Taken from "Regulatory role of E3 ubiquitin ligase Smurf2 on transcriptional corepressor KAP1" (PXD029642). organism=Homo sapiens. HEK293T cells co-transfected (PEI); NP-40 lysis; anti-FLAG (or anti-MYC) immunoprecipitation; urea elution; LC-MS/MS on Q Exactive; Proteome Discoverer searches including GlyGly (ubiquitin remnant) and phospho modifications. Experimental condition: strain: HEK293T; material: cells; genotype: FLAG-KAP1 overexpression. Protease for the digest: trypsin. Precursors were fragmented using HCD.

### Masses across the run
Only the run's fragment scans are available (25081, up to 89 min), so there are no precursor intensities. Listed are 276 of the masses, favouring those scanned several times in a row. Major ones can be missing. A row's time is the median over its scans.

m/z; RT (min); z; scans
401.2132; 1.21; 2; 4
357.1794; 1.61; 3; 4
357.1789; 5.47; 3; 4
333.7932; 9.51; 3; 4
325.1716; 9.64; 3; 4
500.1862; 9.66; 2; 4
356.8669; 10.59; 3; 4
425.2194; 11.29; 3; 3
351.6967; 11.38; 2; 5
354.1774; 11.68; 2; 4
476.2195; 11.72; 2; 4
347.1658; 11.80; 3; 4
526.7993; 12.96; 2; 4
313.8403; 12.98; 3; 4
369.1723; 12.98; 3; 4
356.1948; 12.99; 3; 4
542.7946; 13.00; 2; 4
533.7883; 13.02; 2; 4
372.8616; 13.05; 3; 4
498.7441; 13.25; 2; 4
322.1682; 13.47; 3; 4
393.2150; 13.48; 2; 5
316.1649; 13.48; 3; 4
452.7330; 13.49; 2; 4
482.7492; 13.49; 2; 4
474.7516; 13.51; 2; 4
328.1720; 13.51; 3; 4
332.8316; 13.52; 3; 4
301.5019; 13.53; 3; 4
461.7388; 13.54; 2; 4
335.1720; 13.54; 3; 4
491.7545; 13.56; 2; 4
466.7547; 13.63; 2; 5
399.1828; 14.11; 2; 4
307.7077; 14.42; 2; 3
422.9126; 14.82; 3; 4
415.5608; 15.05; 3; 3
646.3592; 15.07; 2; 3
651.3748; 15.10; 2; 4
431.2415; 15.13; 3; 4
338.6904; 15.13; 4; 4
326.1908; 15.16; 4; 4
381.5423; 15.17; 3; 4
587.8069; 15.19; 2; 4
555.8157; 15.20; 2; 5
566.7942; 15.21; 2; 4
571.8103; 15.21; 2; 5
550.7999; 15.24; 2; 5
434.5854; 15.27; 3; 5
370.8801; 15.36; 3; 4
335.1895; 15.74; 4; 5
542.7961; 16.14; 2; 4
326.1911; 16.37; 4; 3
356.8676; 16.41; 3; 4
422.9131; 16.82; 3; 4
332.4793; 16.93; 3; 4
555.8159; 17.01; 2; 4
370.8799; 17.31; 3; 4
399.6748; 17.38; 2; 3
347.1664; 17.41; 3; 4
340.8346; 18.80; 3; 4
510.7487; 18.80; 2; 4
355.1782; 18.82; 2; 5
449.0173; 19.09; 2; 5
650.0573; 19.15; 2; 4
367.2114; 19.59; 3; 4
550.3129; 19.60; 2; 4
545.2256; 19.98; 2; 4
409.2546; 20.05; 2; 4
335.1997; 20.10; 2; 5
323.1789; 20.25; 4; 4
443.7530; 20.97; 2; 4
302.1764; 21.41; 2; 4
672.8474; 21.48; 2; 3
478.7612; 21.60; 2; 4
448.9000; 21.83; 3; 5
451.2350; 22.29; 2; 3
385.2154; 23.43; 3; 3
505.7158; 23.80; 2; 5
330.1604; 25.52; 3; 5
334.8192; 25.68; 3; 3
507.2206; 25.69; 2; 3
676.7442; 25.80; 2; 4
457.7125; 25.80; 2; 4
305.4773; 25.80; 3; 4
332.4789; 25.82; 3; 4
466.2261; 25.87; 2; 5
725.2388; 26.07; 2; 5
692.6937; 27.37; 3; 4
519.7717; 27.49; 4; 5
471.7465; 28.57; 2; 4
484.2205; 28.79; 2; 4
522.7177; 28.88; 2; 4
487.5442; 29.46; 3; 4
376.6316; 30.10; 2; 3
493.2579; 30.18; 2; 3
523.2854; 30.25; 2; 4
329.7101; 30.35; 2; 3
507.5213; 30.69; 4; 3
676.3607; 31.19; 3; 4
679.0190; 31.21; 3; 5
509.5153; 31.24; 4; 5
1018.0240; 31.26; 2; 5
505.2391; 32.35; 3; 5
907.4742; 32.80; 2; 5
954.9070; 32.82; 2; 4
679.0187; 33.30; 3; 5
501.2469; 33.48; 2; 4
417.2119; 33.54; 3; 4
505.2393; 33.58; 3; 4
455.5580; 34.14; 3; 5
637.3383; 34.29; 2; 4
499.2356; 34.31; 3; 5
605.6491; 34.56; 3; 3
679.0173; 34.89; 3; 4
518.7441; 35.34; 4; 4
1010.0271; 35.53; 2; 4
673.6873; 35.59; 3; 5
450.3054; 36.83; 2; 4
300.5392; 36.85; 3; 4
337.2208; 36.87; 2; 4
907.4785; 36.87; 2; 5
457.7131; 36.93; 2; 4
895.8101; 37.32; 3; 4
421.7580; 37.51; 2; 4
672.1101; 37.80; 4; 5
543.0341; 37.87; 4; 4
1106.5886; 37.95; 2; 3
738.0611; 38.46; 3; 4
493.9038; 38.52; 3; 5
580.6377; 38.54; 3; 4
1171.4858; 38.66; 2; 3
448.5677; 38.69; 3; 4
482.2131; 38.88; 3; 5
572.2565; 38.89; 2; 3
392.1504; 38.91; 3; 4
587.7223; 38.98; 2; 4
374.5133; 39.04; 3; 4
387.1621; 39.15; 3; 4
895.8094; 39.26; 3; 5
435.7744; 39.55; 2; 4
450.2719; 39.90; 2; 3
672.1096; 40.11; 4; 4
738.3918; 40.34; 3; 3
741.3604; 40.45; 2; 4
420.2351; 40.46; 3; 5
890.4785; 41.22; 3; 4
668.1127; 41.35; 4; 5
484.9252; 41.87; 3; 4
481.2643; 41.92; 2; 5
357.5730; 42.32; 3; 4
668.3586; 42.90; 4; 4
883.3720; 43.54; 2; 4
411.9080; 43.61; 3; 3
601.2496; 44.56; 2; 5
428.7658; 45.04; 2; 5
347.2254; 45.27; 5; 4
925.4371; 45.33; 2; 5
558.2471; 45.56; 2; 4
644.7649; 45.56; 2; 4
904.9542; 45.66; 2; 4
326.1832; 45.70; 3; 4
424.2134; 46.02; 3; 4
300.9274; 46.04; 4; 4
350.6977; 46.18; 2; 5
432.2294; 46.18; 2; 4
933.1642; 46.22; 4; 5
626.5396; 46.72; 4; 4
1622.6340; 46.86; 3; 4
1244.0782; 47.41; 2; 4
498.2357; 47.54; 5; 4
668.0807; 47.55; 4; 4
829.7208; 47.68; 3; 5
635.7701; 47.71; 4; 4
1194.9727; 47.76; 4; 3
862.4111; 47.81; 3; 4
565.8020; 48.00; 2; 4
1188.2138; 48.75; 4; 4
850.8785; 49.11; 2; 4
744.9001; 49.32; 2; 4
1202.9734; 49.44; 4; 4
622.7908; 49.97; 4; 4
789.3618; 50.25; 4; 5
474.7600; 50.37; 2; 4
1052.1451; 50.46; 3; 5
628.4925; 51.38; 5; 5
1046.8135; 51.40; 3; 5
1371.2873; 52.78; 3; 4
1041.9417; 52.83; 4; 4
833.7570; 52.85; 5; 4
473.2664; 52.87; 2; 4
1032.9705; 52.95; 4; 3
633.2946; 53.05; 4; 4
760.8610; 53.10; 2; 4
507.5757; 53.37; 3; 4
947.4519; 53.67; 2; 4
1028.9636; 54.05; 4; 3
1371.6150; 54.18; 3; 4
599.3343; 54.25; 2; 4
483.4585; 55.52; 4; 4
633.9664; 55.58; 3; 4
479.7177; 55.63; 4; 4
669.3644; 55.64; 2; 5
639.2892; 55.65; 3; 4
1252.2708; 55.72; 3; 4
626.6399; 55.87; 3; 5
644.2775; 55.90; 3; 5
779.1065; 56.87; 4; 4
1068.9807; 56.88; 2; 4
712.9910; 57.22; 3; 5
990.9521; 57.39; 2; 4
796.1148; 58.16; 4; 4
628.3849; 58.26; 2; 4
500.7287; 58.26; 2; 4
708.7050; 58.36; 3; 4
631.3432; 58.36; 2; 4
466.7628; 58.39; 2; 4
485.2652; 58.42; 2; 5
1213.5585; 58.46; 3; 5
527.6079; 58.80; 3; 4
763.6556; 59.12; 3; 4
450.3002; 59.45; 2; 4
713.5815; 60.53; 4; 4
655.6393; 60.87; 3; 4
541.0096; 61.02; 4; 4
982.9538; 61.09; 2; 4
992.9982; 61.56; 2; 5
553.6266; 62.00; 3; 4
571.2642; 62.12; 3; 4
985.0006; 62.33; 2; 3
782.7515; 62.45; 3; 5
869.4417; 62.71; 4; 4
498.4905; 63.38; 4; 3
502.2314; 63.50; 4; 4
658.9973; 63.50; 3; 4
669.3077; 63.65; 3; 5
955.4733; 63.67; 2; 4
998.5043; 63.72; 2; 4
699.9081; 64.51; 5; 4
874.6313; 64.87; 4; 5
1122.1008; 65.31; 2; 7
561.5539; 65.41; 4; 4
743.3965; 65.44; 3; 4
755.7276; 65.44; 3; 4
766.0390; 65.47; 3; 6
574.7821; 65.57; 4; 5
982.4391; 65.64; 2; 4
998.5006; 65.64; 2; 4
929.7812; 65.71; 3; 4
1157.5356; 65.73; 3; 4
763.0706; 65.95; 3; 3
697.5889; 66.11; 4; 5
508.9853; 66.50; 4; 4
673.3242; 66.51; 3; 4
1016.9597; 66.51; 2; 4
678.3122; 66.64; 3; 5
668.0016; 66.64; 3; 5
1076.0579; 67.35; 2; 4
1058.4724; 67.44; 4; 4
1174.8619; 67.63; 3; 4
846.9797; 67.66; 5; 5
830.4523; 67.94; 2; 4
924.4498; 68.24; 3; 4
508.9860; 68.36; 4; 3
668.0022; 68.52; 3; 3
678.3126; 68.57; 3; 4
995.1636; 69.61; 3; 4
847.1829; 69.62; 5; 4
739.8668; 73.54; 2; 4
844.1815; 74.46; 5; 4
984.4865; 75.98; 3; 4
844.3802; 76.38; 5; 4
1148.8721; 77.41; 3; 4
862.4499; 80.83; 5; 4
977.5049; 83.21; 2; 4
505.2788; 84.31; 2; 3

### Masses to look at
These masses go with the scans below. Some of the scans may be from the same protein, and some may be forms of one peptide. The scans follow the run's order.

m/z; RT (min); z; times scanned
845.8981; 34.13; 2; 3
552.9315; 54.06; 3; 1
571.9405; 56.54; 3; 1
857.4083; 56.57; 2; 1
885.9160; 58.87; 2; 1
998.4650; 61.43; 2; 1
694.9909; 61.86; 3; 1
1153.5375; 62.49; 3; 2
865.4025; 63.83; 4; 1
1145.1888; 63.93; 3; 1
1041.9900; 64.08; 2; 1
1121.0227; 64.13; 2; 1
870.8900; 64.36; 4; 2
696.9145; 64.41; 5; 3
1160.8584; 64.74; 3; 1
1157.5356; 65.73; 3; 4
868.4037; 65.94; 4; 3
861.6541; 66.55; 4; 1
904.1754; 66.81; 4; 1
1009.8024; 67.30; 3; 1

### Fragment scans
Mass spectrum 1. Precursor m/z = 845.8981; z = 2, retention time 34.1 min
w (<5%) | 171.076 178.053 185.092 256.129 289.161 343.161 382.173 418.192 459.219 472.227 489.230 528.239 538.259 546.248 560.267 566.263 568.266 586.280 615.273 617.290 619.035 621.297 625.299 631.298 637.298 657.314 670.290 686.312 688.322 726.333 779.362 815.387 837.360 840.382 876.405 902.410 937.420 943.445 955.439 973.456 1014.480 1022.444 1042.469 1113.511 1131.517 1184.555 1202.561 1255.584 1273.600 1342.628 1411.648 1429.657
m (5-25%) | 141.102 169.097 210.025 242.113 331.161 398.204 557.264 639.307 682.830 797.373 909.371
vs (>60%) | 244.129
Leading candidate: STAPSAAASASASAAASSPAG
Probability: 0.99
Fragment matches: 141.102 = internal-AP-28 | 169.097 = internal-AP | 171.076 = b(2)-18 | 185.092 = internal-PS | 242.113 = b(3)-18 | 244.129 = y(3) | 256.129 = internal-APS | 331.161 = y(4) | 343.161 = internal-ASSP | 398.204 = internal-PSAAA | 418.192 = y(5) | 489.230 = y(6) | 560.267 = y(7) | 568.266 = b(7)-18 | 586.280 = b(7) | 631.298 = y(8) | 639.307 = b(8)-18 | 657.314 = b(8) | 726.333 = b(9)-18 | 797.373 = b(10)-18 | 815.387 = b(10) | 876.405 = y(11) | 955.439 = b(12)-18 | 973.456 = b(12) | 1042.469 = b(13)-18 | 1113.511 = b(14)-18 | 1131.517 = b(14) | 1184.555 = b(15)-18 | 1202.561 = b(15) | 1255.584 = b(16)-18 | 1273.600 = b(16) | 1342.628 = b(17)-18 | 1429.657 = b(18)-18

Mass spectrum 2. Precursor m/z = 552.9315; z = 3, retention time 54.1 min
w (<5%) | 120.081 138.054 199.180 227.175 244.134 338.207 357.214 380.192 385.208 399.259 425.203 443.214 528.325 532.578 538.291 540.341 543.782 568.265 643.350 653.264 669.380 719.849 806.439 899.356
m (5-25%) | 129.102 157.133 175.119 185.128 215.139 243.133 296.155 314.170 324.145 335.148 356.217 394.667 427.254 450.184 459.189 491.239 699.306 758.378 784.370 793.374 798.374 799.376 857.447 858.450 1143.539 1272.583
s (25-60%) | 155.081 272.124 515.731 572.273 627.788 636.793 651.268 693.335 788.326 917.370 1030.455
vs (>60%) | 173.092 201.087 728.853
Leading candidate: AEALELLEHC[Carbamidomethyl]GVC[Carbamidomethyl]R
Probability: 0.99
Fragment matches: 157.133 = internal-AL-28 | 173.092 = a(2) | 175.119 = y(1) | 185.128 = internal-AL | 199.180 = internal-LL-28 | 201.087 = b(2) | 215.139 = internal-LE-28 | 227.175 = internal-LL | 243.133 = internal-LE | 272.124 = b(3) | 314.170 = internal-EAL | 335.148 = y(2) | 338.207 = internal-LEL-18 | 356.217 = internal-LEL | 357.214 = a(4) | 380.192 = internal-LEH | 385.208 = b(4) | 394.667 = y(6)^2 | 427.254 = internal-ALEL | 443.214 = internal-EALE | 450.184 = y(7)-18^2 | 459.189 = y(7)^2 | 491.239 = y(4) | 515.731 = y(8)^2 | 572.273 = y(9)^2 | 627.788 = y(10)-18^2 | 636.793 = y(10)^2 | 651.268 = y(5) | 693.335 = y(11)^2 | 719.849 = y(12)-18^2 | 728.853 = y(12)^2 | 784.370 = y(13)-18^2 | 788.326 = y(6) | 793.374 = y(13)^2 | 899.356 = y(7)-18 | 917.370 = y(7) | 1030.455 = y(8) | 1143.539 = y(9) | 1272.583 = y(10)

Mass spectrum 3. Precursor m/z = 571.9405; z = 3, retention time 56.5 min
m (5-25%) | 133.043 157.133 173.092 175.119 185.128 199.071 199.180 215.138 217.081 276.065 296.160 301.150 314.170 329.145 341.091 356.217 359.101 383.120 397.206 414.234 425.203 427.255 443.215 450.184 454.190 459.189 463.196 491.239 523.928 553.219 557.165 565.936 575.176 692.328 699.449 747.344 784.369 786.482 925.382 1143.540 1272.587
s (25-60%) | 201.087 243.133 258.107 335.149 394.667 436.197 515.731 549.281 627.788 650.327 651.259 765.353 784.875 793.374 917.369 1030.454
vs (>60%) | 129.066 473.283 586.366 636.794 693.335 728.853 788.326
Relative to scan 2, this peptide measures about 57.03 Da heavier. Shared peaks include that scan's y(8), y(8)^2, y(9), y(10), y(10)^2, y(11)^2, y(12)^2 and y(13)^2. Shifted by that mass: scan 2's b(2) to 258.107 (b(3) here), b(3) to 329.145 (b(4) here).
Leading candidate: GAEALELLEHC[Carbamidomethyl]GVC[Carbamidomethyl]R
Probability: 0.99
Fragment matches: 129.066 = b(2) | 133.043 = imm C(cam) | 157.133 = internal-AL-28 | 173.092 = internal-AE-28 | 175.119 = y(1) | 185.128 = internal-AL | 201.087 = internal-AE | 215.138 = internal-LE-28 | 243.133 = internal-LE | 258.107 = b(3) | 296.160 = internal-EAL-18 | 301.150 = a(4) | 314.170 = internal-EAL | 329.145 = b(4) | 335.149 = y(2) | 356.217 = internal-LEL | 394.667 = y(6)^2 | 427.255 = internal-ALEL | 443.215 = internal-EALE | 450.184 = y(7)-18^2 | 459.189 = y(7)^2 | 491.239 = y(4) | 515.731 = y(8)^2 | 565.936 = p-18^3 | 627.788 = y(10)-18^2 | 636.794 = y(10)^2 | 693.335 = y(11)^2 | 728.853 = y(12)^2 | 784.369 = y(13)-18^2 | 784.875 = y(13)-18^2 isotope | 788.326 = y(6) | 793.374 = y(13)^2 | 917.369 = y(7) | 1030.454 = y(8) | 1143.540 = y(9) | 1272.587 = y(10)

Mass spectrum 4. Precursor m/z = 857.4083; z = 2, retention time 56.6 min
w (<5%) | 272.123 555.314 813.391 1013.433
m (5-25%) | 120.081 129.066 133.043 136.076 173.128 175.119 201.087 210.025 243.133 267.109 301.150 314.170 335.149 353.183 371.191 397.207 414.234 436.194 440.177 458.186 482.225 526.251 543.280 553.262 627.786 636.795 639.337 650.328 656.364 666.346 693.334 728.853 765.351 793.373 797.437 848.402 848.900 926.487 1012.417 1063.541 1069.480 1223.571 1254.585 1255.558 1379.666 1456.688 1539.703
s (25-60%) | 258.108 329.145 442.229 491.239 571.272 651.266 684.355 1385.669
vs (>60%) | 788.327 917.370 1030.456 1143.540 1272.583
Same neutral mass as scan 3, in a different charge state and at about the same time. Recurring here: that scan's y(7), y(8), y(9), y(10), y(10)^2, y(11)^2, y(12)^2 and y(13)^2.
Leading candidate: GAEALELLEHC[Carbamidomethyl]GVC[Carbamidomethyl]R
Probability: 0.99
Fragment matches: 129.066 = b(2) | 133.043 = imm C(cam) | 175.119 = y(1) | 201.087 = internal-AE | 243.133 = internal-LE | 258.108 = b(3) | 267.109 = internal-EH | 272.123 = internal-AEA | 301.150 = a(4) | 314.170 = internal-EAL | 329.145 = b(4) | 335.149 = y(2) | 414.234 = a(5) | 442.229 = b(5) | 491.239 = y(4) | 543.280 = a(6) | 553.262 = b(6)-18 | 571.272 = b(6) | 627.786 = y(10)-18^2 | 636.795 = y(10)^2 | 651.266 = y(5) | 656.364 = a(7) | 666.346 = b(7)-18 | 684.355 = b(7) | 693.334 = y(11)^2 | 728.853 = y(12)^2 | 788.327 = y(6) | 793.373 = y(13)^2 | 797.437 = b(8) | 848.402 = p-18^2 | 848.900 = p-17^2 | 917.370 = y(7) | 926.487 = b(9) | 1013.433 = y(8)-17 | 1030.456 = y(8) | 1063.541 = b(10) | 1143.540 = y(9) | 1223.571 = b(11) | 1255.558 = y(10)-17 | 1272.583 = y(10) | 1379.666 = b(13) | 1385.669 = y(11) | 1539.703 = b(14)

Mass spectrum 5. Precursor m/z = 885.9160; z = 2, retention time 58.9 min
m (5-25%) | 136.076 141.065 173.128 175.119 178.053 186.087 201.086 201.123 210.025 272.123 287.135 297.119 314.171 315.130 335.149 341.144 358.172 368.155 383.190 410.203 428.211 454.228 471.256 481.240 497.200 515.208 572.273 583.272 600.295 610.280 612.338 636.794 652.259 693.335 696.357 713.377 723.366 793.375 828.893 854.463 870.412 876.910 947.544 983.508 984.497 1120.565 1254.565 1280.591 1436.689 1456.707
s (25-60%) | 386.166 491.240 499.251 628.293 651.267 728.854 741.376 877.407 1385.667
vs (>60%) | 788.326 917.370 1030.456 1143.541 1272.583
Compared with scan 4, the neutral mass is about 57.02 Da heavier. Recurring here: that scan's y(8), y(9), y(10), y(10)^2, y(11), y(11)^2, y(12)^2 and y(13)^2. Shifted by that mass: that scan's b(2) to 186.087 (b(3) here), b(3) to 315.130 (b(4) here), b(4) to 386.166 (b(5) here), b(5) to 499.251 (b(6) here), b(6) to 628.293 (b(7) here).
Leading candidate: GGAEALELLEHC[Carbamidomethyl]GVC[Carbamidomethyl]R
Probability: 0.99
Fragment matches: 175.119 = y(1) | 186.087 = b(3) | 201.086 = internal-AE | 272.123 = internal-AEA | 287.135 = a(4) | 297.119 = b(4)-18 | 314.171 = internal-EAL | 315.130 = b(4) | 335.149 = y(2) | 358.172 = a(5) | 368.155 = b(5)-18 | 386.166 = b(5) | 471.256 = a(6) | 481.240 = b(6)-18 | 491.240 = y(4) | 499.251 = b(6) | 572.273 = y(9)^2 | 600.295 = a(7) | 610.280 = b(7)-18 | 628.293 = b(7) | 636.794 = y(10)^2 | 651.267 = y(5) | 693.335 = y(11)^2 | 713.377 = a(8) | 723.366 = b(8)-18 | 728.854 = y(12)^2 | 741.376 = b(8) | 788.326 = y(6) | 793.375 = y(13)^2 | 828.893 = y(14)^2 | 854.463 = b(9) | 876.910 = p-18^2 | 877.407 = p-17^2 | 917.370 = y(7) | 983.508 = b(10) | 1030.456 = y(8) | 1120.565 = b(11) | 1143.541 = y(9) | 1254.565 = y(10)-18 | 1272.583 = y(10) | 1280.591 = b(12) | 1385.667 = y(11) | 1436.689 = b(14) | 1456.707 = y(12)

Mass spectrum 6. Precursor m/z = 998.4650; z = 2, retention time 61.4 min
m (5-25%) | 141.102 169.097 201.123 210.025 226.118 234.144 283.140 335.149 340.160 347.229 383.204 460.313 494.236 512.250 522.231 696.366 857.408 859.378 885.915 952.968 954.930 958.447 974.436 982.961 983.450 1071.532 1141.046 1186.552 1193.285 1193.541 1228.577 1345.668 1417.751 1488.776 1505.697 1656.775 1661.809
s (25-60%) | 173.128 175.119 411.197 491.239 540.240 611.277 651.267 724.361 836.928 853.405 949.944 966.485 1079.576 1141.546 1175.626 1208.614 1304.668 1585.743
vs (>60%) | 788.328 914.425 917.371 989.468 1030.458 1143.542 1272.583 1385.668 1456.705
Compared with scan 5, the neutral mass is about 225.10 Da heavier. The peaks in common include that scan's y(5), y(6), y(7), y(8), y(9), y(10), y(11) and y(12). Shifted by that mass: scan 5's b(4) to 540.240 (b(7) here), b(5) to 611.277 (b(8) here), b(6) to 724.361 (b(9) here), b(7) to 853.405 (b(10) here), b(8) to 966.485 (b(11) here).
Leading candidate: PAGGGAEALELLEHC[Carbamidomethyl]GVC[Carbamidomethyl]R
Probability: 0.90
Fragment matches: 141.102 = a(2) | 169.097 = b(2) | 175.119 = y(1) | 226.118 = b(3) | 283.140 = b(4) | 335.149 = y(2) | 340.160 = b(5) | 383.204 = a(6) | 411.197 = b(6) | 491.239 = y(4) | 522.231 = b(7)-18 | 540.240 = b(7) | 611.277 = b(8) | 651.267 = y(5) | 696.366 = a(9) | 724.361 = b(9) | 788.328 = y(6) | 853.405 = b(10) | 857.408 = y(15)^2 | 885.915 = y(16)^2 | 914.425 = y(17)^2 | 917.371 = y(7) | 949.944 = y(18)^2 | 966.485 = b(11) | 989.468 = p-18^2 | 1030.458 = y(8) | 1079.576 = b(12) | 1143.542 = y(9) | 1208.614 = b(13) | 1272.583 = y(10) | 1345.668 = b(14) | 1385.668 = y(11) | 1456.705 = y(12) | 1505.697 = b(15) | 1585.743 = y(13) | 1656.775 = y(14) | 1661.809 = b(17)

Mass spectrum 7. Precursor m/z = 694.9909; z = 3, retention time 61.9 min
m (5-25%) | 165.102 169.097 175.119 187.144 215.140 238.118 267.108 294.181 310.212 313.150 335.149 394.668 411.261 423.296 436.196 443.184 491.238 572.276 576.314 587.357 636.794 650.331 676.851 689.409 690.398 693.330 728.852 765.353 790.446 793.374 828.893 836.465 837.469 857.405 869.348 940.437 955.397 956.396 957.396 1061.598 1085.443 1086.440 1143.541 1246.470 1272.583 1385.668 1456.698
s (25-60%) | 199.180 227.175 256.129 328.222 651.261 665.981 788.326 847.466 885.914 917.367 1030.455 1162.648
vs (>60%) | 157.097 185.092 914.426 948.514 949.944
Compared with scan 6, this peptide measures about 87.04 Da heavier. Recurring here: scan 6's y(9), y(10), y(11), y(12), y(15)^2, y(16)^2, y(17)^2 and y(18)^2. Shifted by that mass: that scan's b(2) to 256.129 (b(3) here), b(3) to 313.150 (b(4) here), b(10) to 940.437 (b(11) here).
Leading candidate: SPAGGGAEALELLEHC[Carbamidomethyl]GVC[Carbamidomethyl]R
Probability: 0.99
Fragment matches: 157.097 = a(2) | 169.097 = internal-PA | 175.119 = y(1) | 185.092 = b(2) | 199.180 = internal-LL-28 | 227.175 = internal-LL | 238.118 = b(3)-18 | 256.129 = b(3) | 267.108 = internal-EH | 313.150 = b(4) | 335.149 = y(2) | 394.668 = y(6)^2 | 491.238 = y(4) | 572.276 = y(9)^2 | 636.794 = y(10)^2 | 665.981 = y(19)^3 | 693.330 = y(11)^2 | 728.852 = y(12)^2 | 788.326 = y(6) | 793.374 = y(13)^2 | 828.893 = y(14)^2 | 857.405 = y(15)^2 | 885.914 = y(16)^2 | 914.426 = y(17)^2 | 917.367 = y(7) | 940.437 = b(11) | 949.944 = y(18)^2 | 1030.455 = y(8) | 1143.541 = y(9) | 1272.583 = y(10) | 1385.668 = y(11) | 1456.698 = y(12)

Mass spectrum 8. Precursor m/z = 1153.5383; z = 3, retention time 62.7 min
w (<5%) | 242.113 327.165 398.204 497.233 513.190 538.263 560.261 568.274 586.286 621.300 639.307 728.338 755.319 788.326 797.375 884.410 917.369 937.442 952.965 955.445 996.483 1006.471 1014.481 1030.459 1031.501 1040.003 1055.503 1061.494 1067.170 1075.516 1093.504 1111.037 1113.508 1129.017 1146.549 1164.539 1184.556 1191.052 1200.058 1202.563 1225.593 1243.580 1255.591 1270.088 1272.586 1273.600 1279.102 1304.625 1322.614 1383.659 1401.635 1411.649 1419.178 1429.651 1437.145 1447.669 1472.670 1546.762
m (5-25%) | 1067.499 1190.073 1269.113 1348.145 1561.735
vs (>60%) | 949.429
Leading candidate: STAPSAAASASASAAASSP[Oxidation]AGGGAEALELLEHC[Carbamidomethyl]GVC[Carbamidomethyl]R
Probability: 0.35
Competing matches: something else (confidence 0.65)
Fragment matches: 242.113 = b(3)-18 | 327.165 = internal-APSA | 398.204 = internal-PSAAA | 497.233 = b(6)-18 | 568.274 = b(7)-18 | 586.286 = b(7) | 639.307 = b(8)-18 | 788.326 = y(6) | 797.375 = b(10)-18 | 884.410 = b(11)-18 | 917.369 = y(7) | 955.445 = b(12)-18 | 1006.471 = y(19)^2 | 1030.459 = y(8) | 1067.170 = y(34)^3 | 1067.499 = y(34)^3 isotope | 1093.504 = y(21)^2 | 1113.508 = b(14)-18 | 1129.017 = y(22)^2 | 1164.539 = y(23)^2 | 1184.556 = b(15)-18 | 1191.052 = y(24)-18^2 | 1200.058 = y(24)^2 | 1202.563 = b(15) | 1243.580 = y(25)^2 | 1255.591 = b(16)-18 | 1270.088 = y(26)-18^2 | 1272.586 = y(10) | 1273.600 = b(16) | 1279.102 = y(26)^2 | 1322.614 = y(27)^2 | 1401.635 = y(29)^2 | 1429.651 = b(18)-18 | 1437.145 = y(30)^2 | 1447.669 = b(18) | 1472.670 = y(31)^2

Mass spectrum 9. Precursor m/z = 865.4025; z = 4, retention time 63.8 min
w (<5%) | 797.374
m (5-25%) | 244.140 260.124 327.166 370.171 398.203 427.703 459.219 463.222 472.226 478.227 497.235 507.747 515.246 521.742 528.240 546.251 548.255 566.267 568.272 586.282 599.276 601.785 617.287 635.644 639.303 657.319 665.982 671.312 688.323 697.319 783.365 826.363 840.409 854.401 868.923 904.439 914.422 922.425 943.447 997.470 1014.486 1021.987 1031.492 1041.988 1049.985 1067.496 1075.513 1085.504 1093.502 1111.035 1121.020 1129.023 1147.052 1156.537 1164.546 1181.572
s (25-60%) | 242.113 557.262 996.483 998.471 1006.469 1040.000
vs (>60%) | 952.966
Leading candidate: STAPSAAASASASAAASSPAGGGAEALELLEH[Oxidation]C[Carbamidomethyl]GVC[Carbamidomethyl]R
Probability: 0.30
Competing matches: STAPSAAASASASAAASSP[Oxidation]AGGGAEALELLEHC[Carbamidomethyl]GVC[Carbamidomethyl]R (confidence 0.05); something else (confidence 0.65)
The site of the modification is ambiguous.
Fragment matches for the first candidate: 242.113 = b(3)-18 | 260.124 = b(3) | 327.166 = internal-APSA | 398.203 = internal-PSAAA | 497.235 = b(6)-18 | 515.246 = b(6) | 568.272 = b(7)-18 | 586.282 = b(7) | 639.303 = b(8)-18 | 657.319 = b(8) | 671.312 = y(19)^3 | 797.374 = b(10)-18 | 922.425 = y(17)^2 | 997.470 = y(19)-18^2 | 1006.469 = y(19)^2 | 1049.985 = y(20)^2 | 1093.502 = y(21)^2 | 1129.023 = y(22)^2 | 1164.546 = y(23)^2

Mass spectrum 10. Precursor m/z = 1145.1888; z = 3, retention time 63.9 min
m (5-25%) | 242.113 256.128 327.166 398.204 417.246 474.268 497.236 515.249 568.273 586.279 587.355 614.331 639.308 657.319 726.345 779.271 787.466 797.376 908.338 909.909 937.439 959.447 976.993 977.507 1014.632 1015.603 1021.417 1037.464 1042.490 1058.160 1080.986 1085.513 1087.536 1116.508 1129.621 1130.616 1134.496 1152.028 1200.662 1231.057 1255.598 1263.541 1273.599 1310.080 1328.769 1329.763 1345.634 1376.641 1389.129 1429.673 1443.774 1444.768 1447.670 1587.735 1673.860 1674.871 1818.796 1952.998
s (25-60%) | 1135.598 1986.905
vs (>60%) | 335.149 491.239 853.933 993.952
Against scan 1, this peptide measures about 1742.76 Da heavier. The peaks in common include that scan's b(7), b(8) and b(16).
Leading candidate: STAPSAAASASASAAASSPAGGGAEALELLEHC[Trioxidation]GVC[Carbamidomethyl]R
Probability: 0.85
Competing matches: something else (confidence 0.15)
Fragment matches: 242.113 = b(3)-18 | 256.128 = internal-APS | 327.166 = internal-APSA | 335.149 = y(2) | 398.204 = internal-PSAAA | 491.239 = y(4) | 497.236 = b(6)-18 | 515.249 = b(6) | 568.273 = b(7)-18 | 586.279 = b(7) | 639.308 = b(8)-18 | 657.319 = b(8) | 726.345 = b(9)-18 | 797.376 = b(10)-18 | 908.338 = y(7) | 909.909 = y(17)^2 | 993.952 = y(19)^2 | 1021.417 = y(8) | 1037.464 = y(20)^2 | 1042.490 = b(13)-18 | 1080.986 = y(21)^2 | 1116.508 = y(22)^2 | 1134.496 = y(9) | 1152.028 = y(23)^2 | 1231.057 = y(25)^2 | 1255.598 = b(16)-18 | 1263.541 = y(10) | 1273.599 = b(16) | 1310.080 = y(27)^2 | 1345.634 = y(28)^2 | 1376.641 = y(11) | 1389.129 = y(29)^2 | 1429.673 = b(18)-18 | 1447.670 = b(18) | 1587.735 = y(34)^2 | 1818.796 = y(17) | 1986.905 = b(25)

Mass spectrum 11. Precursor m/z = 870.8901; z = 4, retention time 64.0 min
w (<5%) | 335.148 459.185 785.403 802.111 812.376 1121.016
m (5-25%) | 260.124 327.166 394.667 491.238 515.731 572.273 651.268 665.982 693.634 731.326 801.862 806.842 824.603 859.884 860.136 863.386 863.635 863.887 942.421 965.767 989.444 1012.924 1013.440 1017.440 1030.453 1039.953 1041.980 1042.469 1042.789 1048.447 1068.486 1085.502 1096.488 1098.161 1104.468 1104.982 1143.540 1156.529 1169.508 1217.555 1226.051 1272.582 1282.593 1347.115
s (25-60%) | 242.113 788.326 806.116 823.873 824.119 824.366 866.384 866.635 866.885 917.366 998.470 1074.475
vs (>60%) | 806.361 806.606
Leading candidate: not identified

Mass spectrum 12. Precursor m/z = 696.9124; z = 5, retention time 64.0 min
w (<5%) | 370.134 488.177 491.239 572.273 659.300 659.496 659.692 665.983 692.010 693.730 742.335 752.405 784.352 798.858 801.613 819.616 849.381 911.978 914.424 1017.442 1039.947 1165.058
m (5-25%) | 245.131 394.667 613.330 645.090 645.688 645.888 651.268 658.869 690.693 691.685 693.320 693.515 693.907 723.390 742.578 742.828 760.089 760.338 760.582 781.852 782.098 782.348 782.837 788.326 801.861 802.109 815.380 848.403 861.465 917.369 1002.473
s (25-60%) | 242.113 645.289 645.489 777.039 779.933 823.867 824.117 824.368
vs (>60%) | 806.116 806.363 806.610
Leading candidate: STAPSAAASASASAAASSPAGGGAEALELLEHC[Carbamidomethyl]GVC[Carbamidomethyl]R, carrying a calcium ion in place of two protons (+37.947 Da) at an undetermined site
Probability: 0.40
Competing matches: something else (confidence 0.60)
Fragment matches: 242.113 = b(3)-18 | 394.667 = y(6)^2 | 491.239 = y(4) | 572.273 = y(9)^2 | 645.090 = y(34)^5 | 645.289 = y(34)^5 isotope | 645.489 = y(34)^5 2nd isotope | 645.688 = y(34)^5 3rd isotope | 651.268 = y(5) | 659.300 = y(35)^5 | 659.496 = y(35)^5 isotope | 659.692 = y(35)^5 2nd isotope | 760.338 = y(22)^3 | 788.326 = y(6) | 815.380 = b(10) | 917.369 = y(7) | 1017.442 = y(19)^2

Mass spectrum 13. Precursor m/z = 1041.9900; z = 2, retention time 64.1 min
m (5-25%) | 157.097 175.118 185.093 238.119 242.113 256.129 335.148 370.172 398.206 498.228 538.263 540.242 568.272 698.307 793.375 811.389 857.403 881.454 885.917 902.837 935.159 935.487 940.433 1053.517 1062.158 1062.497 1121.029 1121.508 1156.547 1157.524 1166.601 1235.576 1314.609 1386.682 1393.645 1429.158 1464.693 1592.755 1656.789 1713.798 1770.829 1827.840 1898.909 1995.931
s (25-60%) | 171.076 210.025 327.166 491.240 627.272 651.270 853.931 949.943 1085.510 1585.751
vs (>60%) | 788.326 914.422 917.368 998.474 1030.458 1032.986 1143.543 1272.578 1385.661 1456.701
The same neutral mass as scan 7, at another charge, but 2 min later. Shared peaks include scan 7's y(10), y(11), y(12), y(13)^2, y(15)^2, y(16)^2, y(17)^2 and y(18)^2.
Leading candidate: SPAGGGAEALELLEHC[Carbamidomethyl]GVC[Carbamidomethyl]R
Probability: 0.99
Fragment matches: 157.097 = a(2) | 175.118 = y(1) | 185.093 = b(2) | 238.119 = b(3)-18 | 256.129 = b(3) | 335.148 = y(2) | 370.172 = b(5) | 491.240 = y(4) | 498.228 = b(7) | 627.272 = b(8) | 651.270 = y(5) | 698.307 = b(9) | 788.326 = y(6) | 793.375 = y(13)^2 | 811.389 = b(10) | 857.403 = y(15)^2 | 885.917 = y(16)^2 | 914.422 = y(17)^2 | 917.368 = y(7) | 940.433 = b(11) | 949.943 = y(18)^2 | 998.474 = y(19)^2 | 1030.458 = y(8) | 1032.986 = p-18^2 | 1053.517 = b(12) | 1143.543 = y(9) | 1166.601 = b(13) | 1272.578 = y(10) | 1385.661 = y(11) | 1456.701 = y(12) | 1585.751 = y(13) | 1656.789 = y(14) | 1713.798 = y(15) | 1770.829 = y(16) | 1827.840 = y(17) | 1995.931 = y(19)

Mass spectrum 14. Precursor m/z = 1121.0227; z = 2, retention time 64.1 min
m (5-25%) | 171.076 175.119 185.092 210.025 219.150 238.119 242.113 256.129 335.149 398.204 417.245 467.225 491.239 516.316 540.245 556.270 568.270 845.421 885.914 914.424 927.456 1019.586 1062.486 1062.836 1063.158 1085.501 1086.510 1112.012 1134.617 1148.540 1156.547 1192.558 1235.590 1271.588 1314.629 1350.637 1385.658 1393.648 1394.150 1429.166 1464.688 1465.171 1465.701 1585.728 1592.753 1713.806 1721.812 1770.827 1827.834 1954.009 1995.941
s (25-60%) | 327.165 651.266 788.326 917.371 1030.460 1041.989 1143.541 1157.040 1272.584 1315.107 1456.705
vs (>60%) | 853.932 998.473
Compared with scan 13, this peptide measures about 158.07 Da heavier. Recurring here: scan 13's y(13), y(15), y(16), y(16)^2, y(17), y(17)^2, y(19) and y(19)^2.
Leading candidate: ASSPAGGGAEALELLEHC[Carbamidomethyl]GVC[Carbamidomethyl]R
Probability: 0.99
Fragment matches: 175.119 = y(1) | 185.092 = internal-SP | 238.119 = internal-SPA-18 | 256.129 = internal-SPA | 335.149 = y(2) | 491.239 = y(4) | 651.266 = y(5) | 788.326 = y(6) | 885.914 = y(16)^2 | 914.424 = y(17)^2 | 917.371 = y(7) | 998.473 = y(19)^2 | 1030.460 = y(8) | 1041.989 = y(20)^2 | 1085.501 = y(21)^2 | 1112.012 = p-18^2 | 1143.541 = y(9) | 1272.584 = y(10) | 1385.658 = y(11) | 1456.705 = y(12) | 1585.728 = y(13) | 1713.806 = y(15) | 1770.827 = y(16) | 1827.834 = y(17) | 1995.941 = y(19)

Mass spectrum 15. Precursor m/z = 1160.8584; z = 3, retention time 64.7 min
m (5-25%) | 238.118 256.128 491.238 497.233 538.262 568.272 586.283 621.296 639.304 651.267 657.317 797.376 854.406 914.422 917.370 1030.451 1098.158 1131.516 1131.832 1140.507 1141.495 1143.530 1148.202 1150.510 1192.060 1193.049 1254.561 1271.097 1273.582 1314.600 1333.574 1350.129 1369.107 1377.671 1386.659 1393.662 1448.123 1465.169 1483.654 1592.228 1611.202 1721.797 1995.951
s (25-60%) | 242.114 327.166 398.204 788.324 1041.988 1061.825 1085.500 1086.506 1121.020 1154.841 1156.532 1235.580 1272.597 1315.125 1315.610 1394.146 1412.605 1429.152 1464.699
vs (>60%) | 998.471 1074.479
Leading candidate: unknown

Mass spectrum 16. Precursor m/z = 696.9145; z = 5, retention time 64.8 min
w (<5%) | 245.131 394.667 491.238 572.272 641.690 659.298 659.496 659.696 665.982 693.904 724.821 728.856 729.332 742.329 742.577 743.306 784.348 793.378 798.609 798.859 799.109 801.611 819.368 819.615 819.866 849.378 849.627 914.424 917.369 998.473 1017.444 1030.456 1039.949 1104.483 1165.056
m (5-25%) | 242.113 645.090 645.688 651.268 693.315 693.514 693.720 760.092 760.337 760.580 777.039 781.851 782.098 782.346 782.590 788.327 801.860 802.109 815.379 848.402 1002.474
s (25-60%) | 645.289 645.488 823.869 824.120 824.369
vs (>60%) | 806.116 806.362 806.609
Leading candidate: none found

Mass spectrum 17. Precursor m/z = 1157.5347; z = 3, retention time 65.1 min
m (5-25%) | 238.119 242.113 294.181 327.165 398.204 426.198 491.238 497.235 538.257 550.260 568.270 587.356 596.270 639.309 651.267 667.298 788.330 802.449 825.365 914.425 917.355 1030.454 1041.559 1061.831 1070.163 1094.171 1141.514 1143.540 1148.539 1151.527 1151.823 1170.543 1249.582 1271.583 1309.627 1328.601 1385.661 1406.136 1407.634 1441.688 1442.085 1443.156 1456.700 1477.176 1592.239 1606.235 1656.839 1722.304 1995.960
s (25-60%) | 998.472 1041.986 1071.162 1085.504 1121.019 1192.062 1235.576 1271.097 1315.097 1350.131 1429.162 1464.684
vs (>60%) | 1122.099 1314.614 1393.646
Compared with scan 10, the neutral mass is about 37.04 Da heavier. Shared peaks include that scan's y(4). Moved by the same mass, divided by the ion's charge: scan 10's y(29)^2 to 1407.634, y(34)^2 to 1606.235.
Leading candidate: STAPSAAAS[Formyl]ASASAAASSPAGGGAEALELLEHC[Carbamidomethyl]GVC[Carbamidomethyl]R
Probability: 0.50
Competing matches: STAPS[Formyl]AAASASASAAASSPAGGGAEALELLEHC[Carbamidomethyl]GVC[Carbamidomethyl]R (confidence 0.25); something else (confidence 0.25)
The site of the modification is ambiguous.
Fragment matches for the first candidate: 242.113 = b(3)-18 | 327.165 = internal-APSA | 398.204 = internal-PSAAA | 426.198 = b(5)-18 | 491.238 = y(4) | 497.235 = b(6)-18 | 568.270 = b(7)-18 | 639.309 = b(8)-18 | 651.267 = y(5) | 788.330 = y(6) | 825.365 = b(10)-18 | 914.425 = y(17)^2 | 998.472 = y(19)^2 | 1030.454 = y(8) | 1041.986 = y(20)^2 | 1071.162 = y(34)^3 | 1085.504 = y(21)^2 | 1121.019 = y(22)^2 | 1141.514 = b(14)-18 | 1143.540 = y(9) | 1151.527 = p-18^3 | 1192.062 = y(24)^2 | 1235.576 = y(25)^2 | 1271.097 = y(26)^2 | 1314.614 = y(27)^2 | 1350.131 = y(28)^2 | 1385.661 = y(11) | 1407.634 = y(29)^2 | 1443.156 = y(30)^2 | 1456.700 = y(12) | 1606.235 = y(34)^2 | 1995.960 = y(19)

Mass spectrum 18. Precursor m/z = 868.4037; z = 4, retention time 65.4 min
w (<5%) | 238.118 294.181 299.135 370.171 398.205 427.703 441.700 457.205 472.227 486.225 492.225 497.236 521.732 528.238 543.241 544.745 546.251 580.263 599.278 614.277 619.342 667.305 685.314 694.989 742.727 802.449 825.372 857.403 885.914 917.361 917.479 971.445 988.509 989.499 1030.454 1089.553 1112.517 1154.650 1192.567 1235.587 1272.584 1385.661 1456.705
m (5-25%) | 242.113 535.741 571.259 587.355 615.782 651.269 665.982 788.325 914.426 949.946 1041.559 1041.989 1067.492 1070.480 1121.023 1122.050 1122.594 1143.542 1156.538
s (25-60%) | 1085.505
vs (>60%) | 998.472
Compared with scan 14, the neutral mass is about 1229.55 Da heavier. Recurring here: scan 14's y(10), y(11), y(12), y(16)^2, y(17)^2, y(19)^2, y(20)^2 and y(21)^2.
Leading candidate: STAPS[Formyl]AAASASASAAASSPAGGGAEALELLEHC[Carbamidomethyl]GVC[Carbamidomethyl]R
Probability: 0.70
Competing matches: [Formyl]-STAPSAAASASASAAASSPAGGGAEALELLEHC[Carbamidomethyl]GVC[Carbamidomethyl]R (confidence 0.05); something else (confidence 0.25)
The site of the modification is ambiguous.
Fragment matches for the first candidate: 242.113 = b(3)-18 | 543.241 = b(6) | 614.277 = b(7) | 651.269 = y(5) | 665.982 = y(19)^3 | 667.305 = b(8)-18 | 685.314 = b(8) | 694.989 = y(20)^3 | 788.325 = y(6) | 825.372 = b(10)-18 | 857.403 = y(15)^2 | 885.914 = y(16)^2 | 914.426 = y(17)^2 | 917.361 = y(7) | 949.946 = y(18)^2 | 998.472 = y(19)^2 | 1030.454 = y(8) | 1041.989 = y(20)^2 | 1070.480 = b(13)-18 | 1085.505 = y(21)^2 | 1112.517 = y(22)-17^2 | 1121.023 = y(22)^2 | 1143.542 = y(9) | 1156.538 = y(23)^2 | 1235.587 = y(25)^2 | 1272.584 = y(10) | 1385.661 = y(11) | 1456.705 = y(12)

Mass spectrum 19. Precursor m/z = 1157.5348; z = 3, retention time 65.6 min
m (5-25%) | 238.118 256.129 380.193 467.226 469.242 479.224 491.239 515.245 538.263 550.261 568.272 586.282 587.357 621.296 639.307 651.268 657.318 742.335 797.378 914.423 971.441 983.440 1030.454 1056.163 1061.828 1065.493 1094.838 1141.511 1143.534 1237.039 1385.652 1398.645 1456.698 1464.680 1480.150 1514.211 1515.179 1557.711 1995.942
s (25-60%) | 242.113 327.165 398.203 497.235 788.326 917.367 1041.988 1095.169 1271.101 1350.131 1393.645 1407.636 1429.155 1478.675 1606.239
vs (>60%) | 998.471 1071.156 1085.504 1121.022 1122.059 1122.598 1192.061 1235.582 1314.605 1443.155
Against scan 10, this peptide measures about 37.04 Da heavier. Shared peaks include that scan's b(6), b(7), b(8) and y(4). Moved by the same mass, divided by the ion's charge: scan 10's y(29)^2 to 1407.636, y(34)^2 to 1606.239.
Leading candidate: STAPSAAAS[Formyl]ASASAAASSPAGGGAEALELLEHC[Carbamidomethyl]GVC[Carbamidomethyl]R
Probability: 0.85
Competing matches: STAPSAAASAS[Formyl]ASAAASSPAGGGAEALELLEHC[Carbamidomethyl]GVC[Carbamidomethyl]R (confidence 0.05)
The site of the modification is ambiguous.
Fragment matches for the first candidate: 238.118 = internal-APS-18 | 242.113 = b(3)-18 | 256.129 = internal-APS | 327.165 = internal-APSA | 380.193 = internal-LEH | 398.203 = internal-PSAAA | 491.239 = y(4) | 497.235 = b(6)-18 | 515.245 = b(6) | 568.272 = b(7)-18 | 586.282 = b(7) | 639.307 = b(8)-18 | 651.268 = y(5) | 657.318 = b(8) | 788.326 = y(6) | 914.423 = y(17)^2 | 917.367 = y(7) | 983.440 = b(12)-18 | 998.471 = y(19)^2 | 1030.454 = y(8) | 1041.988 = y(20)^2 | 1071.156 = y(34)^3 | 1085.504 = y(21)^2 | 1094.838 = y(35)^3 | 1095.169 = y(35)^3 isotope | 1121.022 = y(22)^2 | 1141.511 = b(14)-18 | 1143.534 = y(9) | 1192.061 = y(24)^2 | 1235.582 = y(25)^2 | 1271.101 = y(26)^2 | 1314.605 = y(27)^2 | 1350.131 = y(28)^2 | 1385.652 = y(11) | 1398.645 = y(29)-18^2 | 1407.636 = y(29)^2 | 1443.155 = y(30)^2 | 1456.698 = y(12) | 1478.675 = y(31)^2 | 1514.211 = y(32)^2 | 1557.711 = y(33)^2 | 1606.239 = y(34)^2 | 1995.942 = y(19)

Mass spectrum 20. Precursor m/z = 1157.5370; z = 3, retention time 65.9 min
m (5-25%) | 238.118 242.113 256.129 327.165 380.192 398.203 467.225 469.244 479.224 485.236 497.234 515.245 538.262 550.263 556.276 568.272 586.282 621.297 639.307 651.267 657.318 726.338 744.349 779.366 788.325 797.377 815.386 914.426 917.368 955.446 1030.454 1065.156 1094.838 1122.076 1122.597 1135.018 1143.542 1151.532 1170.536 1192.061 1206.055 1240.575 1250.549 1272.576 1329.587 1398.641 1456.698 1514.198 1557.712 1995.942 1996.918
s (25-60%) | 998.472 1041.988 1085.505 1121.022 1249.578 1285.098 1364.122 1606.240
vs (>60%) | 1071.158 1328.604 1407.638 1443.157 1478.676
Leading candidate: STAPSAAASASAS[Formyl]AAASSPAGGGAEALELLEHC[Carbamidomethyl]GVC[Carbamidomethyl]R
Probability: 0.45
Competing matches: STAPSAAASASASAAAS[Formyl]SPAGGGAEALELLEHC[Carbamidomethyl]GVC[Carbamidomethyl]R (confidence 0.25); something else (confidence 0.30)
The site of the modification is ambiguous.
Fragment matches for the first candidate: 238.118 = internal-APS-18 | 242.113 = b(3)-18 | 256.129 = internal-APS | 327.165 = internal-APSA | 380.192 = internal-LEH | 398.203 = internal-PSAAA | 485.236 = internal-PSAAAS | 497.234 = b(6)-18 | 515.245 = b(6) | 568.272 = b(7)-18 | 586.282 = b(7) | 639.307 = b(8)-18 | 651.267 = y(5) | 657.318 = b(8) | 726.338 = b(9)-18 | 744.349 = b(9) | 788.325 = y(6) | 797.377 = b(10)-18 | 815.386 = b(10) | 914.426 = y(17)^2 | 917.368 = y(7) | 955.446 = b(12)-18 | 998.472 = y(19)^2 | 1030.454 = y(8) | 1041.988 = y(20)^2 | 1071.158 = y(34)^3 | 1085.505 = y(21)^2 | 1094.838 = y(35)^3 | 1121.022 = y(22)^2 | 1143.542 = y(9) | 1151.532 = p-18^3 | 1192.061 = y(24)^2 | 1240.575 = y(25)-18^2 | 1249.578 = y(25)^2 | 1272.576 = y(10) | 1285.098 = y(26)^2 | 1328.604 = y(27)^2 | 1364.122 = y(28)^2 | 1398.641 = y(29)-18^2 | 1407.638 = y(29)^2 | 1443.157 = y(30)^2 | 1456.698 = y(12) | 1478.676 = y(31)^2 | 1514.198 = y(32)^2 | 1557.712 = y(33)^2 | 1606.240 = y(34)^2 | 1995.942 = y(19)

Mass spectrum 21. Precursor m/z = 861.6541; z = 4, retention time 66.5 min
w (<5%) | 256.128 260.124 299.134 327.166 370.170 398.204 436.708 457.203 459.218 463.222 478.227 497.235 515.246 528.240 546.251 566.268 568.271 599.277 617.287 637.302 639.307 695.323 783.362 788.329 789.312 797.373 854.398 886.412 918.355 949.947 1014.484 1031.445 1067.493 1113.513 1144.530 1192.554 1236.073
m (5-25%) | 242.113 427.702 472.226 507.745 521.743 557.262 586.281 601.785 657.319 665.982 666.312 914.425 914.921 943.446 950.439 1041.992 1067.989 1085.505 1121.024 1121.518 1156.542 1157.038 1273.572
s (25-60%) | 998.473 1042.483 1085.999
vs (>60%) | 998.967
Leading candidate: unidentified

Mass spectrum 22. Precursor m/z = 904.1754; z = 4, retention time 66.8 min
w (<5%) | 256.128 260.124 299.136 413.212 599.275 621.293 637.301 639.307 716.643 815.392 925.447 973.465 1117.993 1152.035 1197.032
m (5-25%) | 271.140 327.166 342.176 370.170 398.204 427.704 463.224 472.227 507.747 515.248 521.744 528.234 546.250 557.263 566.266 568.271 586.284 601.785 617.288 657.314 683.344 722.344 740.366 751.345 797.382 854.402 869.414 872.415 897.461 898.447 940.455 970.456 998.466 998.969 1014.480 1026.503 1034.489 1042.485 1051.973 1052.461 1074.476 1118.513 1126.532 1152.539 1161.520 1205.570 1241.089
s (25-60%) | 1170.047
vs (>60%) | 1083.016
Against scan 1, this peptide measures about 1922.89 Da heavier. Shared peaks include scan 1's b(7), b(8), b(10) and b(12).
Leading candidate: STAPSAAASASASAAASSPAGGGAEALELLEHCGVCRER
Probability: 0.60
Competing matches: something else (confidence 0.40)
Fragment matches: 260.124 = b(3) | 515.248 = b(6) | 546.250 = y(4)-17 | 568.271 = b(7)-18 | 586.284 = b(7) | 639.307 = b(8)-18 | 657.314 = b(8) | 722.344 = y(12)^2 | 797.382 = b(10)-18 | 815.392 = b(10) | 973.465 = b(12) | 1026.503 = y(20)-18^2 | 1042.485 = b(13)-18

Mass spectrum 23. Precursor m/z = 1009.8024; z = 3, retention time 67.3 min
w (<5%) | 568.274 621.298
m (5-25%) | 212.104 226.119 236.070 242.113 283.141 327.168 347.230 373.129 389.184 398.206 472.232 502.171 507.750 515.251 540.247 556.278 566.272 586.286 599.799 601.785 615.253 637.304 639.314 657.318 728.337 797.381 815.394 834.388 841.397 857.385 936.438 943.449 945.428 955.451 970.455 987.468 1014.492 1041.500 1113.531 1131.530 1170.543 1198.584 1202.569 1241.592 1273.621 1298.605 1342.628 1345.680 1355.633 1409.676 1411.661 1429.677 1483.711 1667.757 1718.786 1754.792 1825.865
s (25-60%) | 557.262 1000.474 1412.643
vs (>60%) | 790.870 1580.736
Compared with scan 1, this peptide measures about 1336.60 Da heavier. Recurring here: that scan's b(7), b(8), b(10), b(14), b(15) and b(16). Moved by the same mass: that scan's y(3) to 1580.736 (y(16) here), y(4) to 1667.757 (y(17) here), y(5) to 1754.792 (y(18) here), y(6) to 1825.865 (y(19) here).
Leading candidate: STAPSAAASASASAAASSPAGGGAEALELLEHC[Carbamidomethyl]G
Probability: 0.99
Fragment matches: 226.119 = internal-PAG | 236.070 = y(2) | 242.113 = b(3)-18 | 283.141 = internal-PAGG | 327.168 = internal-APSA | 373.129 = y(3) | 398.206 = internal-PSAAA | 502.171 = y(4) | 515.251 = b(6) | 568.274 = b(7)-18 | 586.286 = b(7) | 615.253 = y(5) | 621.298 = y(11)^2 | 639.314 = b(8)-18 | 657.318 = b(8) | 728.337 = y(6) | 790.870 = y(16)^2 | 797.381 = b(10)-18 | 815.394 = b(10) | 834.388 = y(17)^2 | 857.385 = y(7) | 955.451 = b(12)-18 | 970.455 = y(8) | 1041.500 = y(9) | 1113.531 = b(14)-18 | 1131.530 = b(14) | 1170.543 = y(10) | 1202.569 = b(15) | 1241.592 = y(11) | 1273.621 = b(16) | 1298.605 = y(12) | 1342.628 = b(17)-18 | 1355.633 = y(13) | 1412.643 = y(14) | 1429.677 = b(18)-18 | 1483.711 = y(15) | 1580.736 = y(16) | 1667.757 = y(17) | 1754.792 = y(18) | 1825.865 = y(19)

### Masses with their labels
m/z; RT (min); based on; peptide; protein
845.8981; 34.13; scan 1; STAPSAAASASASAAASSPAG; TRIM28
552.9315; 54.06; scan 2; AEALELLEHC[Carbamidomethyl]GVC[Carbamidomethyl]R; TRIM28
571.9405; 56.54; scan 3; GAEALELLEHC[Carbamidomethyl]GVC[Carbamidomethyl]R; TRIM28
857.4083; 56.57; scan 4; GAEALELLEHC[Carbamidomethyl]GVC[Carbamidomethyl]R; TRIM28
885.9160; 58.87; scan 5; GGAEALELLEHC[Carbamidomethyl]GVC[Carbamidomethyl]R; TRIM28
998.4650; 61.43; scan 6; PAGGGAEALELLEHC[Carbamidomethyl]GVC[Carbamidomethyl]R; TRIM28
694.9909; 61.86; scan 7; SPAGGGAEALELLEHC[Carbamidomethyl]GVC[Carbamidomethyl]R; TRIM28
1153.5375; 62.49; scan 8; STAPSAAASASASAAASSP[Oxidation]AGGGAEALELLEHC[Carbamidomethyl]GVC[Carbamidomethyl]R (only a guess); TRIM28, if the peptide is right
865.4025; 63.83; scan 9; STAPSAAASASASAAASSPAGGGAEALELLEH[Oxidation]C[Carbamidomethyl]GVC[Carbamidomethyl]R (only a guess); TRIM28, if the peptide is right
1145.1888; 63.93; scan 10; STAPSAAASASASAAASSPAGGGAEALELLEHC[Trioxidation]GVC[Carbamidomethyl]R; TRIM28
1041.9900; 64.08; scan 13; SPAGGGAEALELLEHC[Carbamidomethyl]GVC[Carbamidomethyl]R; TRIM28
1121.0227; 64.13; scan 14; ASSPAGGGAEALELLEHC[Carbamidomethyl]GVC[Carbamidomethyl]R; TRIM28
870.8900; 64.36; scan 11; not assigned; -
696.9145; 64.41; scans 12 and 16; STAPSAAASASASAAASSPAGGGAEALELLEHC[Carbamidomethyl]GVC[Carbamidomethyl]R plus a calcium ion in place of two protons (+37.947 Da), site not determined (only a guess); TRIM28, if the peptide is right
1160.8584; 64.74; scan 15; not assigned; -
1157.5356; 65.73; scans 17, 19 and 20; STAPSAAAS[Formyl]ASASAAASSPAGGGAEALELLEHC[Carbamidomethyl]GVC[Carbamidomethyl]R (site uncertain); TRIM28
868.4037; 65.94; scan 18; STAPS[Formyl]AAASASASAAASSPAGGGAEALELLEHC[Carbamidomethyl]GVC[Carbamidomethyl]R (uncertain); TRIM28, if the peptide is right
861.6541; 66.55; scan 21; not assigned; -
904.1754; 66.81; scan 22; STAPSAAASASASAAASSPAGGGAEALELLEHCGVCRER (uncertain); TRIM28, if the peptide is right
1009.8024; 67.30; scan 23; STAPSAAASASASAAASSPAGGGAEALELLEHC[Carbamidomethyl]G; TRIM28

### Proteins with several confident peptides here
- Scans 1, 2, 3, 4, 5, 6, 7, 10, 13, 14, 19 and 23: 9 peptides of Transcription intermediary factor 1-beta (TRIM28, Q13263). These scans cover residues 33-69 of its 835 residues. Scans 8, 9, 12, 17, 18, 20 and 22 may belong here too.